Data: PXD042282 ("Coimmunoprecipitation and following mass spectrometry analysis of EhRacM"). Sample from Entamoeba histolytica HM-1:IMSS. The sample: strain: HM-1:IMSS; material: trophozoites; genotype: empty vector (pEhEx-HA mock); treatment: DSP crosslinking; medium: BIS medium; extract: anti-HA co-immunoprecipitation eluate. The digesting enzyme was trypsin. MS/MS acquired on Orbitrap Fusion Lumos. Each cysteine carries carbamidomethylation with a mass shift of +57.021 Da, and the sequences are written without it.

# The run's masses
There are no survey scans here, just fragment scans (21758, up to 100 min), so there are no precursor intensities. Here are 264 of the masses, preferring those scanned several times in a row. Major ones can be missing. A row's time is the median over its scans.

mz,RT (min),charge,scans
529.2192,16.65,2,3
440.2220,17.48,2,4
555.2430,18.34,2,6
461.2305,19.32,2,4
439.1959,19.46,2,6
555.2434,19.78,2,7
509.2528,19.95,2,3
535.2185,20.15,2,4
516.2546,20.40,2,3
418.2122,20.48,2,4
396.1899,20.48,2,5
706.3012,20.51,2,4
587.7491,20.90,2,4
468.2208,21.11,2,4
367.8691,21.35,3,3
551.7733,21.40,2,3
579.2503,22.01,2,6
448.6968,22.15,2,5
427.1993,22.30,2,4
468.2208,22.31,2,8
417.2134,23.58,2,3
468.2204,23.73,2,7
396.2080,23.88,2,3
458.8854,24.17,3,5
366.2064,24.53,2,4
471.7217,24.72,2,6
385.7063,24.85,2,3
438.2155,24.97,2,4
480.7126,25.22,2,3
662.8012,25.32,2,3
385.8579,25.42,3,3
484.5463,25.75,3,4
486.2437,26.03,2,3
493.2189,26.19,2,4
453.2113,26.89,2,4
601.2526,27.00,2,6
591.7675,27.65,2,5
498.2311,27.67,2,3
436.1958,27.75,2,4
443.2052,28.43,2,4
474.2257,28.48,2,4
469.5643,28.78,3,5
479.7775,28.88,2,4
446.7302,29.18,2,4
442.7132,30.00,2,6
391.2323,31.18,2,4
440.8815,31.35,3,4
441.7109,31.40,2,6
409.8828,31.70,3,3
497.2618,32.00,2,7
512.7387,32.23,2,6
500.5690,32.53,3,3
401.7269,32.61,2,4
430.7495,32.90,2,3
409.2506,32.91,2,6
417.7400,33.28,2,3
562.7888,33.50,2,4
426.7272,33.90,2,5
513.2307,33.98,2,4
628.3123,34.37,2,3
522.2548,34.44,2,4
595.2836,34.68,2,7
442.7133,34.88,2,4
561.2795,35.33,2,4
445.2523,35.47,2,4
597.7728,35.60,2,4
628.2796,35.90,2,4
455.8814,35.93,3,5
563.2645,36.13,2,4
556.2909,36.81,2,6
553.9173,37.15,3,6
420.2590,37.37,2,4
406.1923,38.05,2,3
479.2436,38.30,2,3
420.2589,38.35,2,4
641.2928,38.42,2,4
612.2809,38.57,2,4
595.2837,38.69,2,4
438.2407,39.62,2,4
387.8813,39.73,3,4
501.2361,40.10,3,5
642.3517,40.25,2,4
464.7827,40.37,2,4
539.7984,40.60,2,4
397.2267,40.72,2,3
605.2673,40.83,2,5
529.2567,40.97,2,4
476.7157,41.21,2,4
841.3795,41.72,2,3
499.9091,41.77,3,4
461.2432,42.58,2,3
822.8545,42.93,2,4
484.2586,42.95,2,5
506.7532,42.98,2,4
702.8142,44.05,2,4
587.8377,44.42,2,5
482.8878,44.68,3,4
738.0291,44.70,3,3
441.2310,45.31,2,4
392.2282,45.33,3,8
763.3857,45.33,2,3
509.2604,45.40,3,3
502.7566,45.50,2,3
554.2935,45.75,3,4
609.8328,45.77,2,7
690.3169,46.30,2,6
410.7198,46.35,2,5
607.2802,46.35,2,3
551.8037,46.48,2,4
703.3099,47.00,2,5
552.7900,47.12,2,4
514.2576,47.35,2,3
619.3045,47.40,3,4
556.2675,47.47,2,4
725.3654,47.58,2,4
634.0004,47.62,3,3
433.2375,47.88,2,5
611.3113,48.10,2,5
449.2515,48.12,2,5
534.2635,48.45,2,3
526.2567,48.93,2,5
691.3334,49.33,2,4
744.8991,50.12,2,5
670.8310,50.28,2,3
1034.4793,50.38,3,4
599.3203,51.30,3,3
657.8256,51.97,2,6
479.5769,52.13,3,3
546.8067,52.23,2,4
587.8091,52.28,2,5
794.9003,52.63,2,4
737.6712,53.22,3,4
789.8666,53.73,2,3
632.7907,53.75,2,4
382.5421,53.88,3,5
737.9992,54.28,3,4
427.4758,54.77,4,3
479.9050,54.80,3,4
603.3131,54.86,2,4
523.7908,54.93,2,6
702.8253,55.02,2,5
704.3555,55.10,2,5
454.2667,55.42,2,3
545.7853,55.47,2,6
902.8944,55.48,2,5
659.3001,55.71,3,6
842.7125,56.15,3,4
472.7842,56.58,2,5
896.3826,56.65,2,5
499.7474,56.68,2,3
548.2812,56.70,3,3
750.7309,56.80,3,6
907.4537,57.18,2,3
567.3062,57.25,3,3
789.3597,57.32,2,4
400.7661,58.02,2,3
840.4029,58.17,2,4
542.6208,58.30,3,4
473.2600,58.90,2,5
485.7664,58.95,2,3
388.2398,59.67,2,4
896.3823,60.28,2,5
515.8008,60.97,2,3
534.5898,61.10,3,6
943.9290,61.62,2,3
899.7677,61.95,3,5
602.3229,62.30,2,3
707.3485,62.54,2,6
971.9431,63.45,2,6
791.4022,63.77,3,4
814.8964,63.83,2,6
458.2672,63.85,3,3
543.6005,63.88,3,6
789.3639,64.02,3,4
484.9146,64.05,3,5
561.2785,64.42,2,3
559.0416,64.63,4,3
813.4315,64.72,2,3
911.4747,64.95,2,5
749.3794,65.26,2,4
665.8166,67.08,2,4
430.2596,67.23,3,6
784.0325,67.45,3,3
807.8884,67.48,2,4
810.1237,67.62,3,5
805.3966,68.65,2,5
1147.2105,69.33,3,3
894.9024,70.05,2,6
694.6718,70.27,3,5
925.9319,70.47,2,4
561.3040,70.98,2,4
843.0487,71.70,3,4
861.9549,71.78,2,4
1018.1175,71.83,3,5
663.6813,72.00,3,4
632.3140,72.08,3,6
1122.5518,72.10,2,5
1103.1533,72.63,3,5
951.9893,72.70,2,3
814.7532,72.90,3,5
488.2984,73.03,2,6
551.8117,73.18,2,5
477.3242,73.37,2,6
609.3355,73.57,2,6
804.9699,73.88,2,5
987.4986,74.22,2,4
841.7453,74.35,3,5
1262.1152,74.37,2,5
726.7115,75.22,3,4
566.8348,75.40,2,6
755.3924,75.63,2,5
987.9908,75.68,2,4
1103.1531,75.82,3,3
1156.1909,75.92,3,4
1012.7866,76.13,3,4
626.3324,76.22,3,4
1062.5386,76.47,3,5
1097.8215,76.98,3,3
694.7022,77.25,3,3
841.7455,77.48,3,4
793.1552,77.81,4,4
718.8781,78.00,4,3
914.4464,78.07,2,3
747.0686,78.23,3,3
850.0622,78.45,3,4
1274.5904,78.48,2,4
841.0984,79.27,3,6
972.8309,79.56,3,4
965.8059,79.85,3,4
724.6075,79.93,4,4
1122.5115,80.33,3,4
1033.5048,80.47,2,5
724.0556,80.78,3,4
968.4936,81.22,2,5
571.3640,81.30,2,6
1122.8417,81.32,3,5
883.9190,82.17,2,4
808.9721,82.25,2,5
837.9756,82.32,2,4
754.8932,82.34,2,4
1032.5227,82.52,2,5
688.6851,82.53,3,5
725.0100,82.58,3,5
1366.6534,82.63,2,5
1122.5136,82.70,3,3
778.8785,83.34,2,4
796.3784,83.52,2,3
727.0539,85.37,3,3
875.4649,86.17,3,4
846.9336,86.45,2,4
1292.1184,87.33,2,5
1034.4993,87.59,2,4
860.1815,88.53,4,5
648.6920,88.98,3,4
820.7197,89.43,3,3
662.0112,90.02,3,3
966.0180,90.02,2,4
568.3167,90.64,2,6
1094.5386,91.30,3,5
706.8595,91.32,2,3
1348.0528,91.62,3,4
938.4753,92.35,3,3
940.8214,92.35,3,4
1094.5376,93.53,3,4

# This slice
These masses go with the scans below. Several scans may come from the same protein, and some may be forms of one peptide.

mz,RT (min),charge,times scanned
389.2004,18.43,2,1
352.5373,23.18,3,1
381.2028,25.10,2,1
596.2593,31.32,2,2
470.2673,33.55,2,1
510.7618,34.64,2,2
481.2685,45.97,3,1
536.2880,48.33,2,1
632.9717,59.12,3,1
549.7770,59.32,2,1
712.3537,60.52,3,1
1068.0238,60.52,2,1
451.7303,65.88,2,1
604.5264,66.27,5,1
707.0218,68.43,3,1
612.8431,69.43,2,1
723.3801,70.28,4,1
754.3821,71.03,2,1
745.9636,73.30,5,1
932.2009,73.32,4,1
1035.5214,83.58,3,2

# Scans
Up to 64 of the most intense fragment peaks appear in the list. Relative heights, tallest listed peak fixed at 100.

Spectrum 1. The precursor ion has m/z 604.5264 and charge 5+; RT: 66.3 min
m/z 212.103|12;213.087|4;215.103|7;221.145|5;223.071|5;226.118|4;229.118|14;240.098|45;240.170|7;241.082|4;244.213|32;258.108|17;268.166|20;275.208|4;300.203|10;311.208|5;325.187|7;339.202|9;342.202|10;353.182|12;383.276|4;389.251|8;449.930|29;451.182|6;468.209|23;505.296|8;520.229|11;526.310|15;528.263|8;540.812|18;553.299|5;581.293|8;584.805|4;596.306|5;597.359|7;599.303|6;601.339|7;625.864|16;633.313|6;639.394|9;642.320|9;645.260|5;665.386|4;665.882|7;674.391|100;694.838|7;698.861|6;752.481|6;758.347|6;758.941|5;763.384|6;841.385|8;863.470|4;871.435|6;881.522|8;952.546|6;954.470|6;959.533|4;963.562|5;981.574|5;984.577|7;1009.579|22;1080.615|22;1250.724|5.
Peak identities: y2 +KK = 275.208, y3 +N = 389.251, y4 +H = 526.310, y5 +L = 639.394, y6 +L = 752.481, y7 +E = 881.522, y9 +GA = 1009.579, y9++ = 505.296, y10 +A = 1080.615, y10++ = 540.812, y11++ +I = 597.359, y12 +G = 1250.724, y12++ = 625.864, y13++ +P = 674.391, y13+++ = 449.930, b2 +EQ = 258.108, b5 +LDI = 599.303, b8 +ILR = 981.574, y13-H2O++ = 665.386, y13-NH3++ = 665.882, b2-H2O = 240.098, b2-NH3 = 241.082, b3-H2O = 353.182, b4-H2O = 468.209, b5-H2O = 581.293, b8-H2O = 963.562, int PD = 213.087, int LD = 229.118, int PGI = 268.166, int PGIA = 339.202, int LDI = 342.202, int ILR = 383.276
Candidate sequences:
* EQLDIILRPDEM[Oxidation]TTPGIAGAELLHNKK: 99%
Protein: fumarate hydratase (EHI_150390, C4M220)

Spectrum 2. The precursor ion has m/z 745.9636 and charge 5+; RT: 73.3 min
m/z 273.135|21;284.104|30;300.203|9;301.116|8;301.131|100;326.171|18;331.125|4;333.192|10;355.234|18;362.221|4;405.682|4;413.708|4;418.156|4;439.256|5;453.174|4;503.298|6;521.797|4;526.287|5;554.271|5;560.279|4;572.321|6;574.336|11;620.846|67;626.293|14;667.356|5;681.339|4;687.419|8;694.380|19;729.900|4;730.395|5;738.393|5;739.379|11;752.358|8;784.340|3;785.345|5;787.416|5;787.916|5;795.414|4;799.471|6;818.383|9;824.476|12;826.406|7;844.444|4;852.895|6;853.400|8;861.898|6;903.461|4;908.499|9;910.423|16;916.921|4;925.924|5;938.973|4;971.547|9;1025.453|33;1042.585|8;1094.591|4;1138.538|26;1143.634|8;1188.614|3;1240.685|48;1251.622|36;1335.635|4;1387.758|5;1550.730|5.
Peak identities: y2 +WK = 333.192, y4 +GL = 503.298, y5 +A = 574.336, y6 +I = 687.419, y7 +H = 824.476, y8 +F = 971.547, y9 +A = 1042.585, y9++ = 521.797, y10 +T = 1143.634, y10++ = 572.321, y11 +P = 1240.685, y11++ = 620.846, y12 +F = 1387.758, y12++ = 694.380, y13++ +A = 729.900, y14++ +D = 787.416, y15++ +N = 844.444, b2 +YH = 301.131, b5 +PDI = 626.293, b6 +I = 739.379, b7 +S = 826.406, b7++ = 413.708, b14++ = 818.383, b15++ +S = 861.898, b16++ +Q = 925.924, b15-H2O++ = 852.895, b16-H2O++ = 916.921, a2 = 273.135, int NDA = 301.116, int PDI = 326.171, int TND = 331.125, int STND = 418.156, int PDII = 439.256, int PDIIS = 526.287, int PTAFH = 554.271, int PTAFHI = 667.356, y14++ 13C = 787.916
Candidate sequences:
* YHPDIISPNTHVNM[Oxidation]SQSTNDAFPTAFHIAGLWK: 99%
Protein: fumarate hydratase (EHI_150390, C4M220)
Likely co-fragmented peptide: LQLLDGTFDDSLR/2 at m/z 746.89, with b3 = 355.234, y6 = 752.358, y7 = 853.400, y8 = 910.423, y9 = 1025.453, y10 = 1138.538, y11 = 1251.622

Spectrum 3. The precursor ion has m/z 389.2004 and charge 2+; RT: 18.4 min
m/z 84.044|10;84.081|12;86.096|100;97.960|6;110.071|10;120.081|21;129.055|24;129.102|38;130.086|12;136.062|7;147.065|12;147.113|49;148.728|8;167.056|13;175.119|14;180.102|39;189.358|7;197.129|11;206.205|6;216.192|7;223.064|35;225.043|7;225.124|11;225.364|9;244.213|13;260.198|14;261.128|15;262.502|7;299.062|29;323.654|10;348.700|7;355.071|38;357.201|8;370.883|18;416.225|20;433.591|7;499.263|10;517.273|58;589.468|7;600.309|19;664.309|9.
Peak identities: y1 +R = 175.119, y4 +SGP = 416.225, y5 +T = 517.273, y6 +M[Oxidation] = 664.309, b2 +LM[Oxidation] = 261.128, y5-H2O = 499.263, y6-CH4SO = 600.309, y6-H2O++ = 323.654, b2-CH4SO = 197.129, prec-CH4SO++ = 357.201, immonium L/I = 86.096
Candidate sequences:
* LM[Oxidation]TSGPR: 99%
Protein: fumarate hydratase (EHI_150390, C4M220)

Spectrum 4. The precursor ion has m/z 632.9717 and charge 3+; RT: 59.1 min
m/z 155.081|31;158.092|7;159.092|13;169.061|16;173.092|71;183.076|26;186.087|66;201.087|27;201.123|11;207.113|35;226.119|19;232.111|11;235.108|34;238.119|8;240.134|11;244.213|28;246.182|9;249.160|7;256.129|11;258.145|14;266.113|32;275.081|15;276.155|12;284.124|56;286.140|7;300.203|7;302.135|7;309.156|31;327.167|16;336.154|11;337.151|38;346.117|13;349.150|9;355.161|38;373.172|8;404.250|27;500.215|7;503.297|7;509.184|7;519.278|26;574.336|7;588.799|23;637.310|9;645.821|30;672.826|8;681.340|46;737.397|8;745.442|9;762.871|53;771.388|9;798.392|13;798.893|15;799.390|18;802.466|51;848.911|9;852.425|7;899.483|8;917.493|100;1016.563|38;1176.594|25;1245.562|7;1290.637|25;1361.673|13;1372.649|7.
Peak identities: y2 +EK = 276.155, y3 +K = 404.250, y4 +D = 519.278, y6 +IL = 745.442, y7 +G = 802.466, y8 +D = 917.493, y9 +V = 1016.563, y10 +C = 1176.594, y10++ = 588.799, y11 +N = 1290.637, y11++ = 645.821, y12 +A = 1361.673, y12++ = 681.340, y13++ +Y = 762.871, y14++ +A = 798.392, y15++ +T = 848.911, b2 +EA = 201.087, b3 +T = 302.135, b4 +A = 373.172, y2-H2O = 258.145, y8-H2O = 899.483, y11-NH3++ = 637.310, y12-NH3++ = 672.826, b2-H2O = 183.076, b3-H2O = 284.124, b4-H2O = 355.161, a2 = 173.092, int AY-CO = 207.113, int AY = 235.108, int NC = 275.081, int DGI = 286.140, int TAY = 336.154, int ANC = 346.117, int YAN = 349.150, int YANC = 509.184, y14++ 13C = 798.893, y14++ 13C2 = 799.390
Candidate sequences:
* EATAYANCVDGILDKEK: 99%
Protein: fumarate hydratase (EHI_150390, C4M220)
Likely co-fragmented peptide: ANLPQKGDGYDYAAWVK/3 at m/z 632.65, with b2 = 186.087, y2 = 246.182, y4 = 503.297, y5 = 574.336, y6 = 737.397, y7 = 852.425, y12 = 1372.649

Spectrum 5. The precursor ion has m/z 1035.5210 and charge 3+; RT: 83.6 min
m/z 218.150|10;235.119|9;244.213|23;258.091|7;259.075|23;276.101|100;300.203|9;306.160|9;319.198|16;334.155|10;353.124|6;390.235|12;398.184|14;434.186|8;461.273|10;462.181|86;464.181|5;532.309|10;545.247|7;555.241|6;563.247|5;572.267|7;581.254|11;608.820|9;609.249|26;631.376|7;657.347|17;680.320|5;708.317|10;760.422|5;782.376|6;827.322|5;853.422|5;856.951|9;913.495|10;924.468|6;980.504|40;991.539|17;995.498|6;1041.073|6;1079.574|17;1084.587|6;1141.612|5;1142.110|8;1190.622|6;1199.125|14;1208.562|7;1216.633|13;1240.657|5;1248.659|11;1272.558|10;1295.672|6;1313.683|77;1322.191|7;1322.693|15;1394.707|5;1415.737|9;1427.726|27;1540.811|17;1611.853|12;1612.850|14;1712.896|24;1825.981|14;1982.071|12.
Peak identities: y2 +AK = 218.150, y3 +T = 319.198, y4 +A = 390.235, y5 +A = 461.273, y6 +A = 532.309, y7 +V = 631.376, y8 +E = 760.422, y10 +GY = 980.504, y11 +V = 1079.574, y12 +H = 1216.633, y12++ = 608.820, y13 +P = 1313.683, y13++ = 657.347, y14 +N = 1427.726, y15 +L = 1540.811, y16 +A = 1611.853, y17 +T = 1712.896, y17++ = 856.951, y18 +I = 1825.981, y18++ = 913.495, y20 +GV = 1982.071, y20++ = 991.539, y21++ +V = 1041.073, y22++ +S = 1084.587, y23++ +N = 1141.612, y24++ +D = 1199.125, y25++ +V = 1248.659, y26++ +F = 1322.191, b2 +M[Oxidation]Q = 276.101, b3 +W = 462.181, b4 +F = 609.249, b5 +V = 708.317, y13-H2O = 1295.672, b2-H2O = 258.091, b2-NH3 = 259.075, b3-CH4SO = 398.184, b4-CH4SO = 545.247, a3 = 434.186, a4 = 581.254, a5 = 680.320, int PH = 235.119, int WF-CO = 306.160, int WF = 334.155, y23++ 13C = 1142.110, y26++ 13C = 1322.693, y16 13C = 1612.850
Candidate sequences:
* M[Oxidation]QWFVDNSVGVITALNPHVGYEVAAATAK: 99%
Protein: fumarate hydratase (EHI_150390, C4M220)

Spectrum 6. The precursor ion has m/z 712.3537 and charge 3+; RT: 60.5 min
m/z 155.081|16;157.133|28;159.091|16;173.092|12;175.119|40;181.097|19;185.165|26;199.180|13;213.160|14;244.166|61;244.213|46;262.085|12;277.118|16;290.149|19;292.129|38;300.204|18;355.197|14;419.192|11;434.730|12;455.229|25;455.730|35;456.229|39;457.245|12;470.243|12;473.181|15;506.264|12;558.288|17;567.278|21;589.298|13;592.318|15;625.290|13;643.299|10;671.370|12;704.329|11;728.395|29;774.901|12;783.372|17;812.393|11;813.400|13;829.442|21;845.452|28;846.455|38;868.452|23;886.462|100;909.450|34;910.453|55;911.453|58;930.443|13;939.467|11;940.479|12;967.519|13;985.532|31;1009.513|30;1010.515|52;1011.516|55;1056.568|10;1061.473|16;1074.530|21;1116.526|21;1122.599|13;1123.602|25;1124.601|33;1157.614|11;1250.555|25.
Peak identities: y2 +PK = 244.166, y5 +NAE = 558.288, y6 +L = 671.370, y7 +G = 728.395, y8 +T = 829.442, y9 +G = 886.462, y10 +V = 985.532, y11 +A = 1056.568, y12 +T = 1157.614, b3 +AAF = 290.149, b4 +E = 419.192, b6 +GI = 589.298, y3-H2O = 355.197, y9-H2O = 868.452, y9-H2O++ = 434.730, y10-H2O = 967.519, b11-H2O = 1061.473
Candidate sequences:
* AAFEGINM[Oxidation]GATAVGTGLNAEPK: 99%
Protein: fumarate hydratase (EHI_150390, C4M220)

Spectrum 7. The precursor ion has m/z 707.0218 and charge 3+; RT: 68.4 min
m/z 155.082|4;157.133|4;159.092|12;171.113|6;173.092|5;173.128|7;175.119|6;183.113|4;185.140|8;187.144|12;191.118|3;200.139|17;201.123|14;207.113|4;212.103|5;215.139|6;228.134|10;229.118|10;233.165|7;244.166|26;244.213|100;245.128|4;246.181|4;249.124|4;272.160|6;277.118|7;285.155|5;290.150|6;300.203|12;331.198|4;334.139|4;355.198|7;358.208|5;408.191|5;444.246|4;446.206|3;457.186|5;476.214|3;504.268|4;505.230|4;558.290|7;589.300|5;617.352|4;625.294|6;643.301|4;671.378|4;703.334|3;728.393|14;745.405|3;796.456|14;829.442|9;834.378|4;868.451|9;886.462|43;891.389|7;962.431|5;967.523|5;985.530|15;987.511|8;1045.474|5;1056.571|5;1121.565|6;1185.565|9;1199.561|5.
Against scan 6, the neutral mass is about 16.00 Da lighter. The peaks in common include that scan's y2, y5, y6, y7, y8, y9, y10 and y11.
Peak identities: y2 +PK = 244.166, y4 +AE = 444.246, y5 +N = 558.290, y6 +L = 671.378, y7 +G = 728.393, y8 +T = 829.442, y9 +G = 886.462, y10 +V = 985.530, y11 +A = 1056.571, b3 +AAF = 290.150, b5 +EG = 476.214, b6 +I = 589.300, b7 +N = 703.334, b8 +M = 834.378, b10 +GA = 962.431, y3-H2O = 355.198, y9-H2O = 868.451, y10-H2O = 967.523, b11-H2O = 1045.474, int AVG = 228.134, int TAV = 272.160, int GIN = 285.155, int FEG = 334.139
Candidate sequences:
* AAFEGINMGATAVGTGLNAEPK: 99%
Protein: fumarate hydratase (EHI_150390, C4M220)

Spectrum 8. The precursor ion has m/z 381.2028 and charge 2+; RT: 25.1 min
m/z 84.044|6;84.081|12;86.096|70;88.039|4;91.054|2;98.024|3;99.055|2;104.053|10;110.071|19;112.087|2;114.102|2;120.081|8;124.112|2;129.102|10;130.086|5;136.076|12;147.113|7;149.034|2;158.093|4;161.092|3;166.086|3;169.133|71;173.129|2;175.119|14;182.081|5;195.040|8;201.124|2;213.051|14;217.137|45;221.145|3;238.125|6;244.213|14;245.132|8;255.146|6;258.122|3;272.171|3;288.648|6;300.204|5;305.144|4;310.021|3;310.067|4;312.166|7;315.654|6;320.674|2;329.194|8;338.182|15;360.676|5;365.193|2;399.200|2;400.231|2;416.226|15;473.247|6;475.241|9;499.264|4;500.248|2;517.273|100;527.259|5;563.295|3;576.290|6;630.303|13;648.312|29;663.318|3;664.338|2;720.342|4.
Relative to scan 3, the neutral mass is about 16.00 Da lighter. Recurring here: that scan's y1, y4 and y5. Shifted by that mass: that scan's b2 to 245.132, y6 to 648.312.
Peak identities: y1 +R = 175.119, y2 +P = 272.171, y3 +G = 329.194, y4 +S = 416.226, y5 +T = 517.273, y6 +M = 648.312, b2 +LM = 245.132, y1-NH3 = 158.093, y2-NH3 = 255.146, y3-NH3 = 312.166, y4-NH3 = 399.200, y5-H2O = 499.264, y5-NH3 = 500.248, y6-H2O = 630.303, y6-H2O++ = 315.654, a2 = 217.137, immonium L/I = 86.096, immonium M = 104.053, immonium R-NH3 = 112.087
Candidate sequences:
* LMTSGPR: 99%
Protein: fumarate hydratase (EHI_150390, C4M220)

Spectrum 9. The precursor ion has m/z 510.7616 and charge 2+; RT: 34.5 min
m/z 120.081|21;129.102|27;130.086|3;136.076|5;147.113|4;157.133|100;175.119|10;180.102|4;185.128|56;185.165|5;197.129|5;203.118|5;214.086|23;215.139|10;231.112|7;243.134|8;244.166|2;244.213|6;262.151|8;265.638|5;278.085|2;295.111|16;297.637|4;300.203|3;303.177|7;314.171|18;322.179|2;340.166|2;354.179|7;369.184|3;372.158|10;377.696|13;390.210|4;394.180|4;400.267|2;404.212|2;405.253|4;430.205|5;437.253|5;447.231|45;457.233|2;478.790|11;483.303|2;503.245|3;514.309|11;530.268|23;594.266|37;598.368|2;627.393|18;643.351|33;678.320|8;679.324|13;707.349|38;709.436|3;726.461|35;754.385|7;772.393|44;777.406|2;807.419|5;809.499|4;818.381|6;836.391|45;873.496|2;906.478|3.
Peak identities: y1 +R = 175.119, y2 +S = 262.151, y3 +Q = 390.210, y4 +G = 447.231, y5 +M[Oxidation] = 594.266, y5++ = 297.637, y6 +L = 707.349, y6++ = 354.179, y7 +E = 836.391, b2 +AL = 185.128, b3 +E = 314.171, y4-NH3 = 430.205, y5-CH4SO = 530.268, y5-CH4SO++ = 265.638, y6-CH4SO = 643.351, y6-CH4SO++ = 322.179, y7-CH4SO = 772.393, y7-H2O = 818.381, a2 = 157.133, int LE-CO = 215.139, int LE = 243.134
Candidate sequences:
* ALELM[Oxidation]GQSR: 99%
Protein: fumarate hydratase (EHI_150390, C4M220)
Likely co-fragmented peptide: FM[Oxidation]VINRPK/2 at m/z 510.79, with y1 = 147.113, y2 = 244.166, b2 = 295.111, b3 = 394.180, y3 = 400.267, y4 = 514.309, y5 = 627.393, y6 = 726.461, b6 = 777.406, y7 = 873.496

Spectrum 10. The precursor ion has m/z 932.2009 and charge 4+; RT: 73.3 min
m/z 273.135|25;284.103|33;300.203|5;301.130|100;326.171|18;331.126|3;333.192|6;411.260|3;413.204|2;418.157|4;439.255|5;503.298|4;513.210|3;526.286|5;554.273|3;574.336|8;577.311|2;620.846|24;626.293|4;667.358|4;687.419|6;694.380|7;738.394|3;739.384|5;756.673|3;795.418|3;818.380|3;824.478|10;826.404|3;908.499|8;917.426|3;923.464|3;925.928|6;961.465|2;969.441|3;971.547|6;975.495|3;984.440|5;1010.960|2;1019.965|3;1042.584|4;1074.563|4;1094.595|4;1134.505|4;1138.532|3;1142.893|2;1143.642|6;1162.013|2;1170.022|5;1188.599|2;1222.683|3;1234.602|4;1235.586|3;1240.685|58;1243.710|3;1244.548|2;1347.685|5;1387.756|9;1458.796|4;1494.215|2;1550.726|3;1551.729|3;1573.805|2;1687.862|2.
Same neutral mass as scan 2, in a different charge state and at about the same time. The peaks in common include scan 2's y7, y8, y9, y10, y11, y11++, y12 and y12++.
Peak identities: y2 +WK = 333.192, y4 +GL = 503.298, y5 +A = 574.336, y6 +I = 687.419, y7 +H = 824.478, y8 +F = 971.547, y9 +A = 1042.584, y10 +T = 1143.642, y11 +P = 1240.685, y11++ = 620.846, y12 +F = 1387.756, y12++ = 694.380, y13 +A = 1458.796, y14 +D = 1573.805, y15 +N = 1687.862, y27++ = 1494.215, b2 +YH = 301.130, b4 +PD = 513.210, b5 +I = 626.293, b6 +I = 739.384, b7 +S = 826.404, b8 +P = 923.464, b14++ = 818.380, b16++ +SQ = 925.928, b17++ +S = 969.441, b18++ +T = 1019.965, b20++ +ND = 1134.505, b20+++ = 756.673, b21++ +A = 1170.022, y11-H2O = 1222.683, b18-H2O++ = 1010.960, a2 = 273.135, int PDI = 326.171, int TND = 331.126, int IISP = 411.260, int STND = 418.157, int PDII = 439.255, int PDIIS = 526.286, int PTAFH = 554.273, int PTAFHI = 667.358
Candidate sequences:
* YHPDIISPNTHVNM[Oxidation]SQSTNDAFPTAFHIAGLWK: 99%
Protein: fumarate hydratase (EHI_150390, C4M220)

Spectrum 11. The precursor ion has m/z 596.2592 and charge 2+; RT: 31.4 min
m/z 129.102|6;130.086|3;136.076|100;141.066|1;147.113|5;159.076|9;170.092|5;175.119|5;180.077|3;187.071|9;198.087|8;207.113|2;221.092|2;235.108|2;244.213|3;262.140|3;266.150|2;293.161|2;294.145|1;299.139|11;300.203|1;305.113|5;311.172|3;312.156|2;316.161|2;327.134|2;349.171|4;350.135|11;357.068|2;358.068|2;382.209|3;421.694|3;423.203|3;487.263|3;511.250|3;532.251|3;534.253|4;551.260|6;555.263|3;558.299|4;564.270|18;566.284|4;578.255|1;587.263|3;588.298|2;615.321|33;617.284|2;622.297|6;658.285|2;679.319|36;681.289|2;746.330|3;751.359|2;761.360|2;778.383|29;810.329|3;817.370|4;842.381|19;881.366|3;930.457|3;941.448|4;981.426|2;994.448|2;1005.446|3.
Peak identities: y1 +R = 175.119, y3 +TM[Oxidation] = 423.203, y4 +Q = 551.260, y5 +A = 622.297, y6 +G = 679.319, y7 +Y = 842.381, y7++ = 421.694, y8 +Y = 1005.446, b2 +DA = 187.071, b3 +Y = 350.135, y4-CH4SO = 487.263, y5-CH4SO = 558.299, y6-CH4SO = 615.321, y7-CH4SO = 778.383, y8-CH4SO = 941.448, a2 = 159.076, int AY-CO = 207.113, int YG = 221.092, int AY = 235.108, int YY-CO = 299.139, int YY = 327.134, immonium Y = 136.076
Candidate sequences:
* DAYYGAQTM[Oxidation]R: 99%
Protein: fumarate hydratase (EHI_150390, C4M220)

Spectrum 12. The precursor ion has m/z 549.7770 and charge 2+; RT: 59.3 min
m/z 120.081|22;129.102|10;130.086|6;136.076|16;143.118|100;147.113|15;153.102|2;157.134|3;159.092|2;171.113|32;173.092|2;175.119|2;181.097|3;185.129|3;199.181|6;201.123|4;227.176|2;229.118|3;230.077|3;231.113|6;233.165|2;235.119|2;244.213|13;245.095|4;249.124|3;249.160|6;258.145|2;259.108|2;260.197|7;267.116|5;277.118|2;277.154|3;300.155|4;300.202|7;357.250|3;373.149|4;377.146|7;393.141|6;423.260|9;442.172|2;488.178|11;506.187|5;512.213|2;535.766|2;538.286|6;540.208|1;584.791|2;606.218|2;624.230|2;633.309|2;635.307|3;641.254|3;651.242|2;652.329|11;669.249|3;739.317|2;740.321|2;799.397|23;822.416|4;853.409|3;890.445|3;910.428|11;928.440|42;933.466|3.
Peak identities: y1 +K = 147.113, y2 +L = 260.197, y3 +Y = 423.260, y4 +D = 538.286, y5 +N = 652.329, y6 +F = 799.397, y7 +E = 928.440, b2 +AV = 171.113, b3 +E = 300.155, y1-H2O = 129.102, y1-NH3 = 130.086, y5-NH3 = 635.307, y7-H2O = 910.428, b2-H2O = 153.102, a2 = 143.118, int VE-CO = 201.123, int VE = 229.118, int ND = 230.077, int EF-CO = 249.124, int YL-CO = 249.160, int EF-H2O = 259.108, int EF = 277.118, int YL = 277.154, int FND = 377.146, int NDY = 393.141, int EFND = 506.187, int FNDY = 540.208, immonium F = 120.081, immonium Y = 136.076
Candidate sequences:
* AVEFNDYLK: 99%
Protein: fumarate hydratase (EHI_150390, C4M220)

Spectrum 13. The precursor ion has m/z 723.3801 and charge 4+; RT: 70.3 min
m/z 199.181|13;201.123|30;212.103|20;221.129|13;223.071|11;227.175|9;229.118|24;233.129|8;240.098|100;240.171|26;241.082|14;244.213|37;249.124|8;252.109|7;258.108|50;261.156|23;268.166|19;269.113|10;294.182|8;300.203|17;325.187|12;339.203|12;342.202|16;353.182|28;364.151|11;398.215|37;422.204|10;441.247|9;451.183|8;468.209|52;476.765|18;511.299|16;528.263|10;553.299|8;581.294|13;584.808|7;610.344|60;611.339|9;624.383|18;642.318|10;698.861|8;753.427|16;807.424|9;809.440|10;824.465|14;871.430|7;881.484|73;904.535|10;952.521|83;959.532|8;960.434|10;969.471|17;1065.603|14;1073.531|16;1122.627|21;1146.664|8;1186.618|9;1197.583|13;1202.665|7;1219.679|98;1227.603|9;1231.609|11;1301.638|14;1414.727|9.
Compared with scan 1, this peptide measures about 128.10 Da lighter. Shared peaks include scan 1's b2. Moved by the same mass: scan 1's y4 to 398.215 (y3 here), y5 to 511.299 (y4 here), y6 to 624.383 (y5 here), y7 to 753.427 (y6 here), y9 to 881.484 (y8 here).
Peak identities: y2 +NK = 261.156, y3 +H = 398.215, y4 +L = 511.299, y5 +L = 624.383, y6 +E = 753.427, y7 +A = 824.465, y8 +G = 881.484, y8++ = 441.247, y9 +A = 952.521, y9++ = 476.765, y10 +I = 1065.603, y11 +G = 1122.627, y12 +P = 1219.679, y12++ = 610.344, b2 +EQ = 258.108, y11-NH3++ = 553.299, b2-H2O = 240.098, b2-NH3 = 241.082, b3-H2O = 353.182, b4-H2O = 468.209, b5-H2O = 581.294, int II-CO = 199.181, int LD-CO = 201.123, int II = 227.175, int LD = 229.118, int HN = 252.109, int PGI = 268.166, int PGIA = 339.203, int LDI = 342.202
Candidate sequences:
* EQLDIILRPDEM[Oxidation]TTPGIAGAELLHNK: 90%
Protein: fumarate hydratase (EHI_150390, C4M220)

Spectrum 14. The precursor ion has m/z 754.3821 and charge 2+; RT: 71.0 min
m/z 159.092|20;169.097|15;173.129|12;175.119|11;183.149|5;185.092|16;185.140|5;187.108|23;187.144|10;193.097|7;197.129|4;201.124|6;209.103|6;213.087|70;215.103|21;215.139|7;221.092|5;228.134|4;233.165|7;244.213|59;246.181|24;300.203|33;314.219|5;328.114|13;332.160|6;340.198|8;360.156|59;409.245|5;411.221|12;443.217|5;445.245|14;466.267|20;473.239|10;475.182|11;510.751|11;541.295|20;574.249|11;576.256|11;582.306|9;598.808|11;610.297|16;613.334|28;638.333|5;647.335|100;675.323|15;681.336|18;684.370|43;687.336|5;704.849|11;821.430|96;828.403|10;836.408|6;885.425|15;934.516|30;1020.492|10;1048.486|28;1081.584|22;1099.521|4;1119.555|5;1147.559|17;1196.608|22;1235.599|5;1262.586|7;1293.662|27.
Peak identities: y2 +VK = 246.181, y3 +Y = 409.245, y4 +G = 466.267, y5 +F = 613.334, y6 +A = 684.370, y7 +H = 821.430, y7++ = 411.221, y8 +I = 934.516, y9 +F = 1081.584, y9++ = 541.295, y10 +D = 1196.608, y10++ = 598.808, y11 +P = 1293.662, y11++ = 647.335, y12++ +D = 704.849, b2 +VD = 215.103, b5 +PDF = 574.249, b6 +I = 687.336, b10 = 1099.521, b11 +Y = 1262.586, b12++ +V = 681.336, y11-H2O++ = 638.333, a2 = 187.108, int DP-CO = 185.092, int GY-CO = 193.097, int HA = 209.103, int DP = 213.087, int GY = 221.092, int DPD = 328.114, int PDF = 360.156, int PDFI = 473.239, int DPDF = 475.182, int PDFIH = 610.297
Candidate sequences:
* VDPDFIHAFGYVK: 99%
Protein: fumarate hydratase (EHI_150390, C4M220)

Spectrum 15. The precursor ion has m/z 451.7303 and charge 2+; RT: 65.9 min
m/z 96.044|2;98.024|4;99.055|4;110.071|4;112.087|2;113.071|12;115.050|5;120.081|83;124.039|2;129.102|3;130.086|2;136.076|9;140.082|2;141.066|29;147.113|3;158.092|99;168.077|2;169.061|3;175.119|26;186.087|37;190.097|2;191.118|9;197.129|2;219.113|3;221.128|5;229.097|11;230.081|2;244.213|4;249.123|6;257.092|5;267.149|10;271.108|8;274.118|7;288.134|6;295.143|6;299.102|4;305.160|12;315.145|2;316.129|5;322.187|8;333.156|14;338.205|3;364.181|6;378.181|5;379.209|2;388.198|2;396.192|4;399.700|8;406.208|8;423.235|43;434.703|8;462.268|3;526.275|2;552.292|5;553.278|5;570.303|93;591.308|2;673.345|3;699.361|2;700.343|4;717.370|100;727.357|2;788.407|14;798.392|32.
Peak identities: y1 +R = 175.119, y2 +F = 322.187, y3 +T = 423.235, y4 +F = 570.303, y5 +F = 717.370, y6 +A = 788.407, b2 +NA = 186.087, b3 +F = 333.156, y3-NH3 = 406.208, y4-H2O = 552.292, y4-NH3 = 553.278, y5-H2O = 699.361, y5-NH3 = 700.343, b2-H2O = 168.077, b2-NH3 = 169.061, b3-H2O = 315.145, b3-NH3 = 316.129, a2 = 158.092, a3 = 305.160, int AF-CO = 191.118, int AF = 219.113, int FT-CO = 221.128, int FT = 249.123, int FF-CO = 267.149, int FF = 295.143, int FFT-H2O = 378.181, int FFT = 396.192, immonium R-NH3 = 112.087, immonium F = 120.081
Candidate sequences:
* NAFFTFR: 99%
Protein: fumarate hydratase (EHI_150390, C4M220)

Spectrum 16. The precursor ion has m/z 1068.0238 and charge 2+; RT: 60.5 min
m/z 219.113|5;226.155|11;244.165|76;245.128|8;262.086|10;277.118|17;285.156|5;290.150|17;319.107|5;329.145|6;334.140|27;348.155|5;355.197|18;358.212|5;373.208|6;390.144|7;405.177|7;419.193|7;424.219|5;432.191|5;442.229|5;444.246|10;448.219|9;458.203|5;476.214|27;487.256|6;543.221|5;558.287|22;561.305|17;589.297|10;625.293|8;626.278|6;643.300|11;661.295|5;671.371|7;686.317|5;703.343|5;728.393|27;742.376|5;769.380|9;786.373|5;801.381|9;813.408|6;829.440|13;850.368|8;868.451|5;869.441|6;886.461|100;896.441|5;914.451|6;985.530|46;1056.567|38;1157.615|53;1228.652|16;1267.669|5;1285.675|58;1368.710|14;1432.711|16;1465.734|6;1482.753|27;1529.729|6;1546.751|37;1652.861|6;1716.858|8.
The same neutral mass as scan 6, in a different charge state and at about the same time. The peaks in common include scan 6's y5, y6, y7, y8, y9, y10, y11 and y12.
Peak identities: y2 +PK = 244.165, y3 +E = 373.208, y4 +A = 444.246, y5 +N = 558.287, y6 +L = 671.371, y7 +G = 728.393, y8 +T = 829.440, y9 +G = 886.461, y10 +V = 985.530, y11 +A = 1056.567, y12 +T = 1157.615, y13 +A = 1228.652, y14 +G = 1285.675, y15 +M[Oxidation] = 1432.711, y16 +N = 1546.751, y18 +GI = 1716.858, b3 +AAF = 290.150, b4 +E = 419.193, b5 +G = 476.214, b6 +I = 589.297, b7 +N = 703.343, b8 +M[Oxidation] = 850.368, y2-H2O = 226.155, y3-H2O = 355.197, y9-H2O = 868.451, y9-NH3 = 869.441, y14-H2O = 1267.669, y15-CH4SO = 1368.710, y16-CH4SO = 1482.753, y16-NH3 = 1529.729, y18-CH4SO = 1652.861, y19-H2O++ = 914.451, b5-H2O = 458.203, b7-NH3 = 686.317, b8-CH4SO = 786.373, a5 = 448.219, a6 = 561.305, int AF = 219.113, int NM[Oxidation] = 262.086, int FE = 277.118, int GIN = 285.156, int NM[Oxidation]G = 319.107, int FEG = 334.140, int AFE = 348.155, int NM[Oxidation]GA = 390.144, int AFEG = 405.177, int GINM[Oxidation] = 432.191
Candidate sequences:
* AAFEGINM[Oxidation]GATAVGTGLNAEPK: 99%
Protein: fumarate hydratase (EHI_150390, C4M220)

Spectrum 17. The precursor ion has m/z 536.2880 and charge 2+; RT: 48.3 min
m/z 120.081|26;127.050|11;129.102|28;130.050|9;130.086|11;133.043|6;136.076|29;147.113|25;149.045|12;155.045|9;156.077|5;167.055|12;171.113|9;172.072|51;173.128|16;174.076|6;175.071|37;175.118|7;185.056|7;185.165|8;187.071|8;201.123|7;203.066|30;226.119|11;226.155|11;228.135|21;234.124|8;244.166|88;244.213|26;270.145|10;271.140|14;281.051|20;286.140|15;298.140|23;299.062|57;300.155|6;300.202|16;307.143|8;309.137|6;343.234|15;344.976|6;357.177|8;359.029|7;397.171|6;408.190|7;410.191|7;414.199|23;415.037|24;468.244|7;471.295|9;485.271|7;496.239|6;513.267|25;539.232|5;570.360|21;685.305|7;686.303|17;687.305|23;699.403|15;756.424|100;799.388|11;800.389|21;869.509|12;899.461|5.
Peak identities: y1 +K = 147.113, y2 +P = 244.166, y3 +V = 343.234, y4 +Q = 471.295, y5 +V = 570.360, y6 +E = 699.403, y7 +G = 756.424, y8 +L = 869.509, b2 +DS = 203.066, y1-H2O = 129.102, y1-NH3 = 130.086, y2-H2O = 226.155, b2-H2O = 185.056, b3-H2O = 298.140, a2 = 175.071, int GEV = 286.140, int LGE = 300.155, int EVQ = 357.177, int GEVQ = 414.199
Candidate sequences:
* DSLGEVQVPK: 99%
Protein: fumarate hydratase (EHI_150390, C4M220)

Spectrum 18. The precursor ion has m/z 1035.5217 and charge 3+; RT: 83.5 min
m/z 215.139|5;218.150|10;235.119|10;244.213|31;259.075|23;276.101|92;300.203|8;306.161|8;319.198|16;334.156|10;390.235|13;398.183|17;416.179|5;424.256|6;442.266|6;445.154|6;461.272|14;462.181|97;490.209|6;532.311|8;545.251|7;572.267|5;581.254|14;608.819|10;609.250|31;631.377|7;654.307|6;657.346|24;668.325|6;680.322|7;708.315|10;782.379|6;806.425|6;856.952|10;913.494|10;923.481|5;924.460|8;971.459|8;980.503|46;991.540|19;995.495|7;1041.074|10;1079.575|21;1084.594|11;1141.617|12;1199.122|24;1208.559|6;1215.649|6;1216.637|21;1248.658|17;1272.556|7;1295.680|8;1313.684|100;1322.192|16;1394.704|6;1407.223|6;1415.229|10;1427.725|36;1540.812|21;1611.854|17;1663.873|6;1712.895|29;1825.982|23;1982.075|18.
Same precursor as scan 5 and at about the same time. Recurring here: that scan's y20, y20++, y21++, y22++, y23++, y24++, y25++ and y26++.
Peak identities: y2 +AK = 218.150, y3 +T = 319.198, y4 +A = 390.235, y5 +A = 461.272, y6 +A = 532.311, y7 +V = 631.377, y9 +YE = 923.481, y10 +G = 980.503, y11 +V = 1079.575, y12 +H = 1216.637, y12++ = 608.819, y13 +P = 1313.684, y13++ = 657.346, y14 +N = 1427.725, y15 +L = 1540.812, y16 +A = 1611.854, y16++ = 806.425, y17 +T = 1712.895, y17++ = 856.952, y18 +I = 1825.982, y18++ = 913.494, y20 +GV = 1982.075, y20++ = 991.540, y21++ +V = 1041.074, y22++ +S = 1084.594, y23++ +N = 1141.617, y24++ +D = 1199.122, y25++ +V = 1248.658, y26++ +F = 1322.192, y27++ +W = 1415.229, b2 +M[Oxidation]Q = 276.101, b3 +W = 462.181, b4 +F = 609.250, b5 +V = 708.315, y13-H2O = 1295.680, b2-NH3 = 259.075, b3-CH4SO = 398.183, b3-NH3 = 445.154, b4-CH4SO = 545.251, a4 = 581.254, a5 = 680.322, int IT = 215.139, int PH = 235.119, int WF-CO = 306.161, int WF = 334.156, int VDNS = 416.179
Candidate sequences:
* M[Oxidation]QWFVDNSVGVITALNPHVGYEVAAATAK: 99%
Protein: fumarate hydratase (EHI_150390, C4M220)

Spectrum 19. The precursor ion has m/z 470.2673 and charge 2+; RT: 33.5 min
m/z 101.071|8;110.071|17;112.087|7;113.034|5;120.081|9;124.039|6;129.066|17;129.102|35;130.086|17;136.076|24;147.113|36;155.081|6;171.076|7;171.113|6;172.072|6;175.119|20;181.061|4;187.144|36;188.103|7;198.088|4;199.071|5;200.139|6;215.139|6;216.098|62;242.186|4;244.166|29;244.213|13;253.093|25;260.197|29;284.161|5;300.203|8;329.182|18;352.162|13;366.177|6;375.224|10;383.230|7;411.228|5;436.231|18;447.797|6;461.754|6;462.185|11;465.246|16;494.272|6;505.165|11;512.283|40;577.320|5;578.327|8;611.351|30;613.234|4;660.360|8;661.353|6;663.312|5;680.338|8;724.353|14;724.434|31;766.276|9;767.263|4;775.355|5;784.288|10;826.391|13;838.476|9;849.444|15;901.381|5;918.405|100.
Peak identities: y1 +K = 147.113, y2 +L = 260.197, y3 +D = 375.224, y4 +H = 512.283, y5 +V = 611.351, y6 +L = 724.434, y7 +N = 838.476, b2 +TN = 216.098, b3 +L = 329.182, b6 +VHD = 680.338, y1-H2O = 129.102, y1-NH3 = 130.086, y2-H2O = 242.186, y4-H2O = 494.272, b2-H2O = 198.088, b2-NH3 = 199.071, b4-NH3 = 411.228, b6-NH3 = 663.312, a2 = 188.103, prec-NH3++ = 461.754, int VHD = 352.162, int HDL = 366.177, int LVHD = 465.246, immonium H = 110.071
Candidate sequences:
* TNLVHDLK: 99%
Protein: fumarate hydratase (EHI_150390, C4M220)

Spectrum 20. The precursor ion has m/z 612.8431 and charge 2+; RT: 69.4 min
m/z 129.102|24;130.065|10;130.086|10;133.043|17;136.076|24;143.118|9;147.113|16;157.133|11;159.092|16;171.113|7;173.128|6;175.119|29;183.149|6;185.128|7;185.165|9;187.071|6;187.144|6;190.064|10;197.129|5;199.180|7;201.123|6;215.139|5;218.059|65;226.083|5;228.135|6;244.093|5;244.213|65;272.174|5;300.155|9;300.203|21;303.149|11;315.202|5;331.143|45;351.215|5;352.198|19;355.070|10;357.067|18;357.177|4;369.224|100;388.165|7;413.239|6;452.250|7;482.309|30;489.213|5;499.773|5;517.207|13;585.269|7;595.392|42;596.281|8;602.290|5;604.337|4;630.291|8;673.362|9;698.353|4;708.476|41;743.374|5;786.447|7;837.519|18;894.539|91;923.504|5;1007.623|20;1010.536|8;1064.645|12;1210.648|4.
Peak identities: y1 +R = 175.119, y2 +P = 272.174, y3 +P = 369.224, y4 +L = 482.309, y5 +L = 595.392, y6 +I = 708.476, y7 +E = 837.519, y8 +G = 894.539, y9 +L = 1007.623, y10 +G = 1064.645, b2 +CG = 218.059, b3 +L = 331.143, b4 +G = 388.165, b5 +E = 517.207, b6 +I = 630.291, b7 +L = 743.374, y3-H2O = 351.215, y3-NH3 = 352.198, a1 = 133.043, a2 = 190.064, a3 = 303.149, a5 = 489.213, int GL-CO = 143.118, int GL = 171.113, int GE = 187.071, int GLG = 228.135, int LGE = 300.155, int GLGE = 357.177, int LGEI = 413.239
Candidate sequences:
* CGLGEILLPPR: 99%
Protein: fumarate hydratase (EHI_150390, C4M220)

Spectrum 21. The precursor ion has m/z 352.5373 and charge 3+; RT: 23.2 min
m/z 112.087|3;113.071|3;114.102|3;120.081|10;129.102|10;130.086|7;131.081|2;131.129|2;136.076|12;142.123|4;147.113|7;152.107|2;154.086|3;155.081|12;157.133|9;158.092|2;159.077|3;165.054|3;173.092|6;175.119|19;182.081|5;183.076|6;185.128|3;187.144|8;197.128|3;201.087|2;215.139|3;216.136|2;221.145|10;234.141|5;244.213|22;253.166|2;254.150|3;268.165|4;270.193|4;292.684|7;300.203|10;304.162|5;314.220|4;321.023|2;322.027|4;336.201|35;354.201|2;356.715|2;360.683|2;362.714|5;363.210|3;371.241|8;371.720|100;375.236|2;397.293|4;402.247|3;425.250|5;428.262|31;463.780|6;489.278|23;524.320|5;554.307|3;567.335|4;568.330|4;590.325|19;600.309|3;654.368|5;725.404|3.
Peak identities: y1 +R = 175.119, y3 +PV = 371.241, y5++ +GR = 292.684, y6++ +S = 336.201, y7++ +A = 371.720, y8++ +I = 428.262, y9++ +A = 463.780, b2 +EA = 201.087, y1-NH3 = 158.092, y5-NH3 = 567.335, y6-NH3 = 654.368, y7-NH3 = 725.404, y7-H2O++ = 362.714, y7-NH3++ = 363.210, b2-H2O = 183.076, a2 = 173.092, int AS-CO = 131.081, int AI-CO = 157.133, int AS = 159.077, int AI = 185.128, int PV = 197.128, immonium R-NH3 = 112.087
Candidate sequences:
* EAIASGRPVR: 99%
Protein: fumarate hydratase (EHI_150390, C4M220)

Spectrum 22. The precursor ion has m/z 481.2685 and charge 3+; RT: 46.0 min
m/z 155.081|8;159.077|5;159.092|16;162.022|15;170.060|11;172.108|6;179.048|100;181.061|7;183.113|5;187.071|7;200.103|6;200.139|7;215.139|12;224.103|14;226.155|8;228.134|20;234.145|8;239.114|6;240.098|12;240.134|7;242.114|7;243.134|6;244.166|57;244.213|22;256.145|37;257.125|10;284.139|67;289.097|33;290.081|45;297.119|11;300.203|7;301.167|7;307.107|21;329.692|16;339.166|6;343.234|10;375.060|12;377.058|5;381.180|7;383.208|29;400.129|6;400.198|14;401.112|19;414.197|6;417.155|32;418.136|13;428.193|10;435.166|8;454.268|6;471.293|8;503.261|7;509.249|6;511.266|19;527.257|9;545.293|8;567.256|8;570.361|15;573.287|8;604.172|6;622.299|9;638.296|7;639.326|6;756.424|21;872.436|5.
Compared with scan 17, the neutral mass is about 370.22 Da heavier. The peaks in common include scan 17's y2, y3, y4, y5 and y7. Moved by the same mass: scan 17's b2 to 573.287 (b5 here).
Peak identities: y2 +PK = 244.166, y3 +V = 343.234, y4 +Q = 471.293, y5 +V = 570.361, y7 +GE = 756.424, b2 +LE = 243.134, b5 +KDS = 573.287, b8 +LGE = 872.436, y2-H2O = 226.155, y4-NH3 = 454.268, a2 = 215.139, a5 = 545.293
Candidate sequences:
* LEKDSLGEVQVPK: 99%
Protein: fumarate hydratase (EHI_150390, C4M220)

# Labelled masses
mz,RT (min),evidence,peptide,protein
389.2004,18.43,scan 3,LM[Oxidation]TSGPR,fumarate hydratase (C4M220)
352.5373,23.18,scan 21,EAIASGRPVR,fumarate hydratase (C4M220)
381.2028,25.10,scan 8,LMTSGPR,fumarate hydratase (C4M220)
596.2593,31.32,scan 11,DAYYGAQTM[Oxidation]R,fumarate hydratase (C4M220)
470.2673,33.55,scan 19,TNLVHDLK,fumarate hydratase (C4M220)
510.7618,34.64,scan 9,ALELM[Oxidation]GQSR,fumarate hydratase (C4M220)
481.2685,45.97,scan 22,LEKDSLGEVQVPK,fumarate hydratase (C4M220)
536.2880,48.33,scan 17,DSLGEVQVPK,fumarate hydratase (C4M220)
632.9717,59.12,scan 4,EATAYANCVDGILDKEK,fumarate hydratase (C4M220)
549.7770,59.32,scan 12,AVEFNDYLK,fumarate hydratase (C4M220)
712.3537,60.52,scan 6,AAFEGINM[Oxidation]GATAVGTGLNAEPK,fumarate hydratase (C4M220)
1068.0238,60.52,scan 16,AAFEGINM[Oxidation]GATAVGTGLNAEPK,fumarate hydratase (C4M220)
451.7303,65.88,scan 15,NAFFTFR,fumarate hydratase (C4M220)
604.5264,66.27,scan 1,EQLDIILRPDEM[Oxidation]TTPGIAGAELLHNKK,fumarate hydratase (C4M220)
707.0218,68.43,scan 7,AAFEGINMGATAVGTGLNAEPK,fumarate hydratase (C4M220)
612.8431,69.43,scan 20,CGLGEILLPPR,fumarate hydratase (C4M220)
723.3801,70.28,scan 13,EQLDIILRPDEM[Oxidation]TTPGIAGAELLHNK,fumarate hydratase (C4M220)
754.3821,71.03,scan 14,VDPDFIHAFGYVK,fumarate hydratase (C4M220)
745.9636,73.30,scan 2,YHPDIISPNTHVNM[Oxidation]SQSTNDAFPTAFHIAGLWK,fumarate hydratase (C4M220)
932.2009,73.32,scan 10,YHPDIISPNTHVNM[Oxidation]SQSTNDAFPTAFHIAGLWK,fumarate hydratase (C4M220)
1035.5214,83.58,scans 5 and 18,M[Oxidation]QWFVDNSVGVITALNPHVGYEVAAATAK,fumarate hydratase (C4M220)

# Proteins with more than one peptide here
- Scans 1, 2, 3, 4, 5, 6, 7, 8, 9, 10, 11, 12, 13, 14, 15, 16, 17, 18, 19, 20, 21 and 22: 17 peptides of fumarate hydratase (EHI_150390, C4M220). These scans cover residues 5-27, 39-68, 113-154, 173-181, 218-239, 295-312, 376-390, 396-434 and 446-472 of its 472 residues.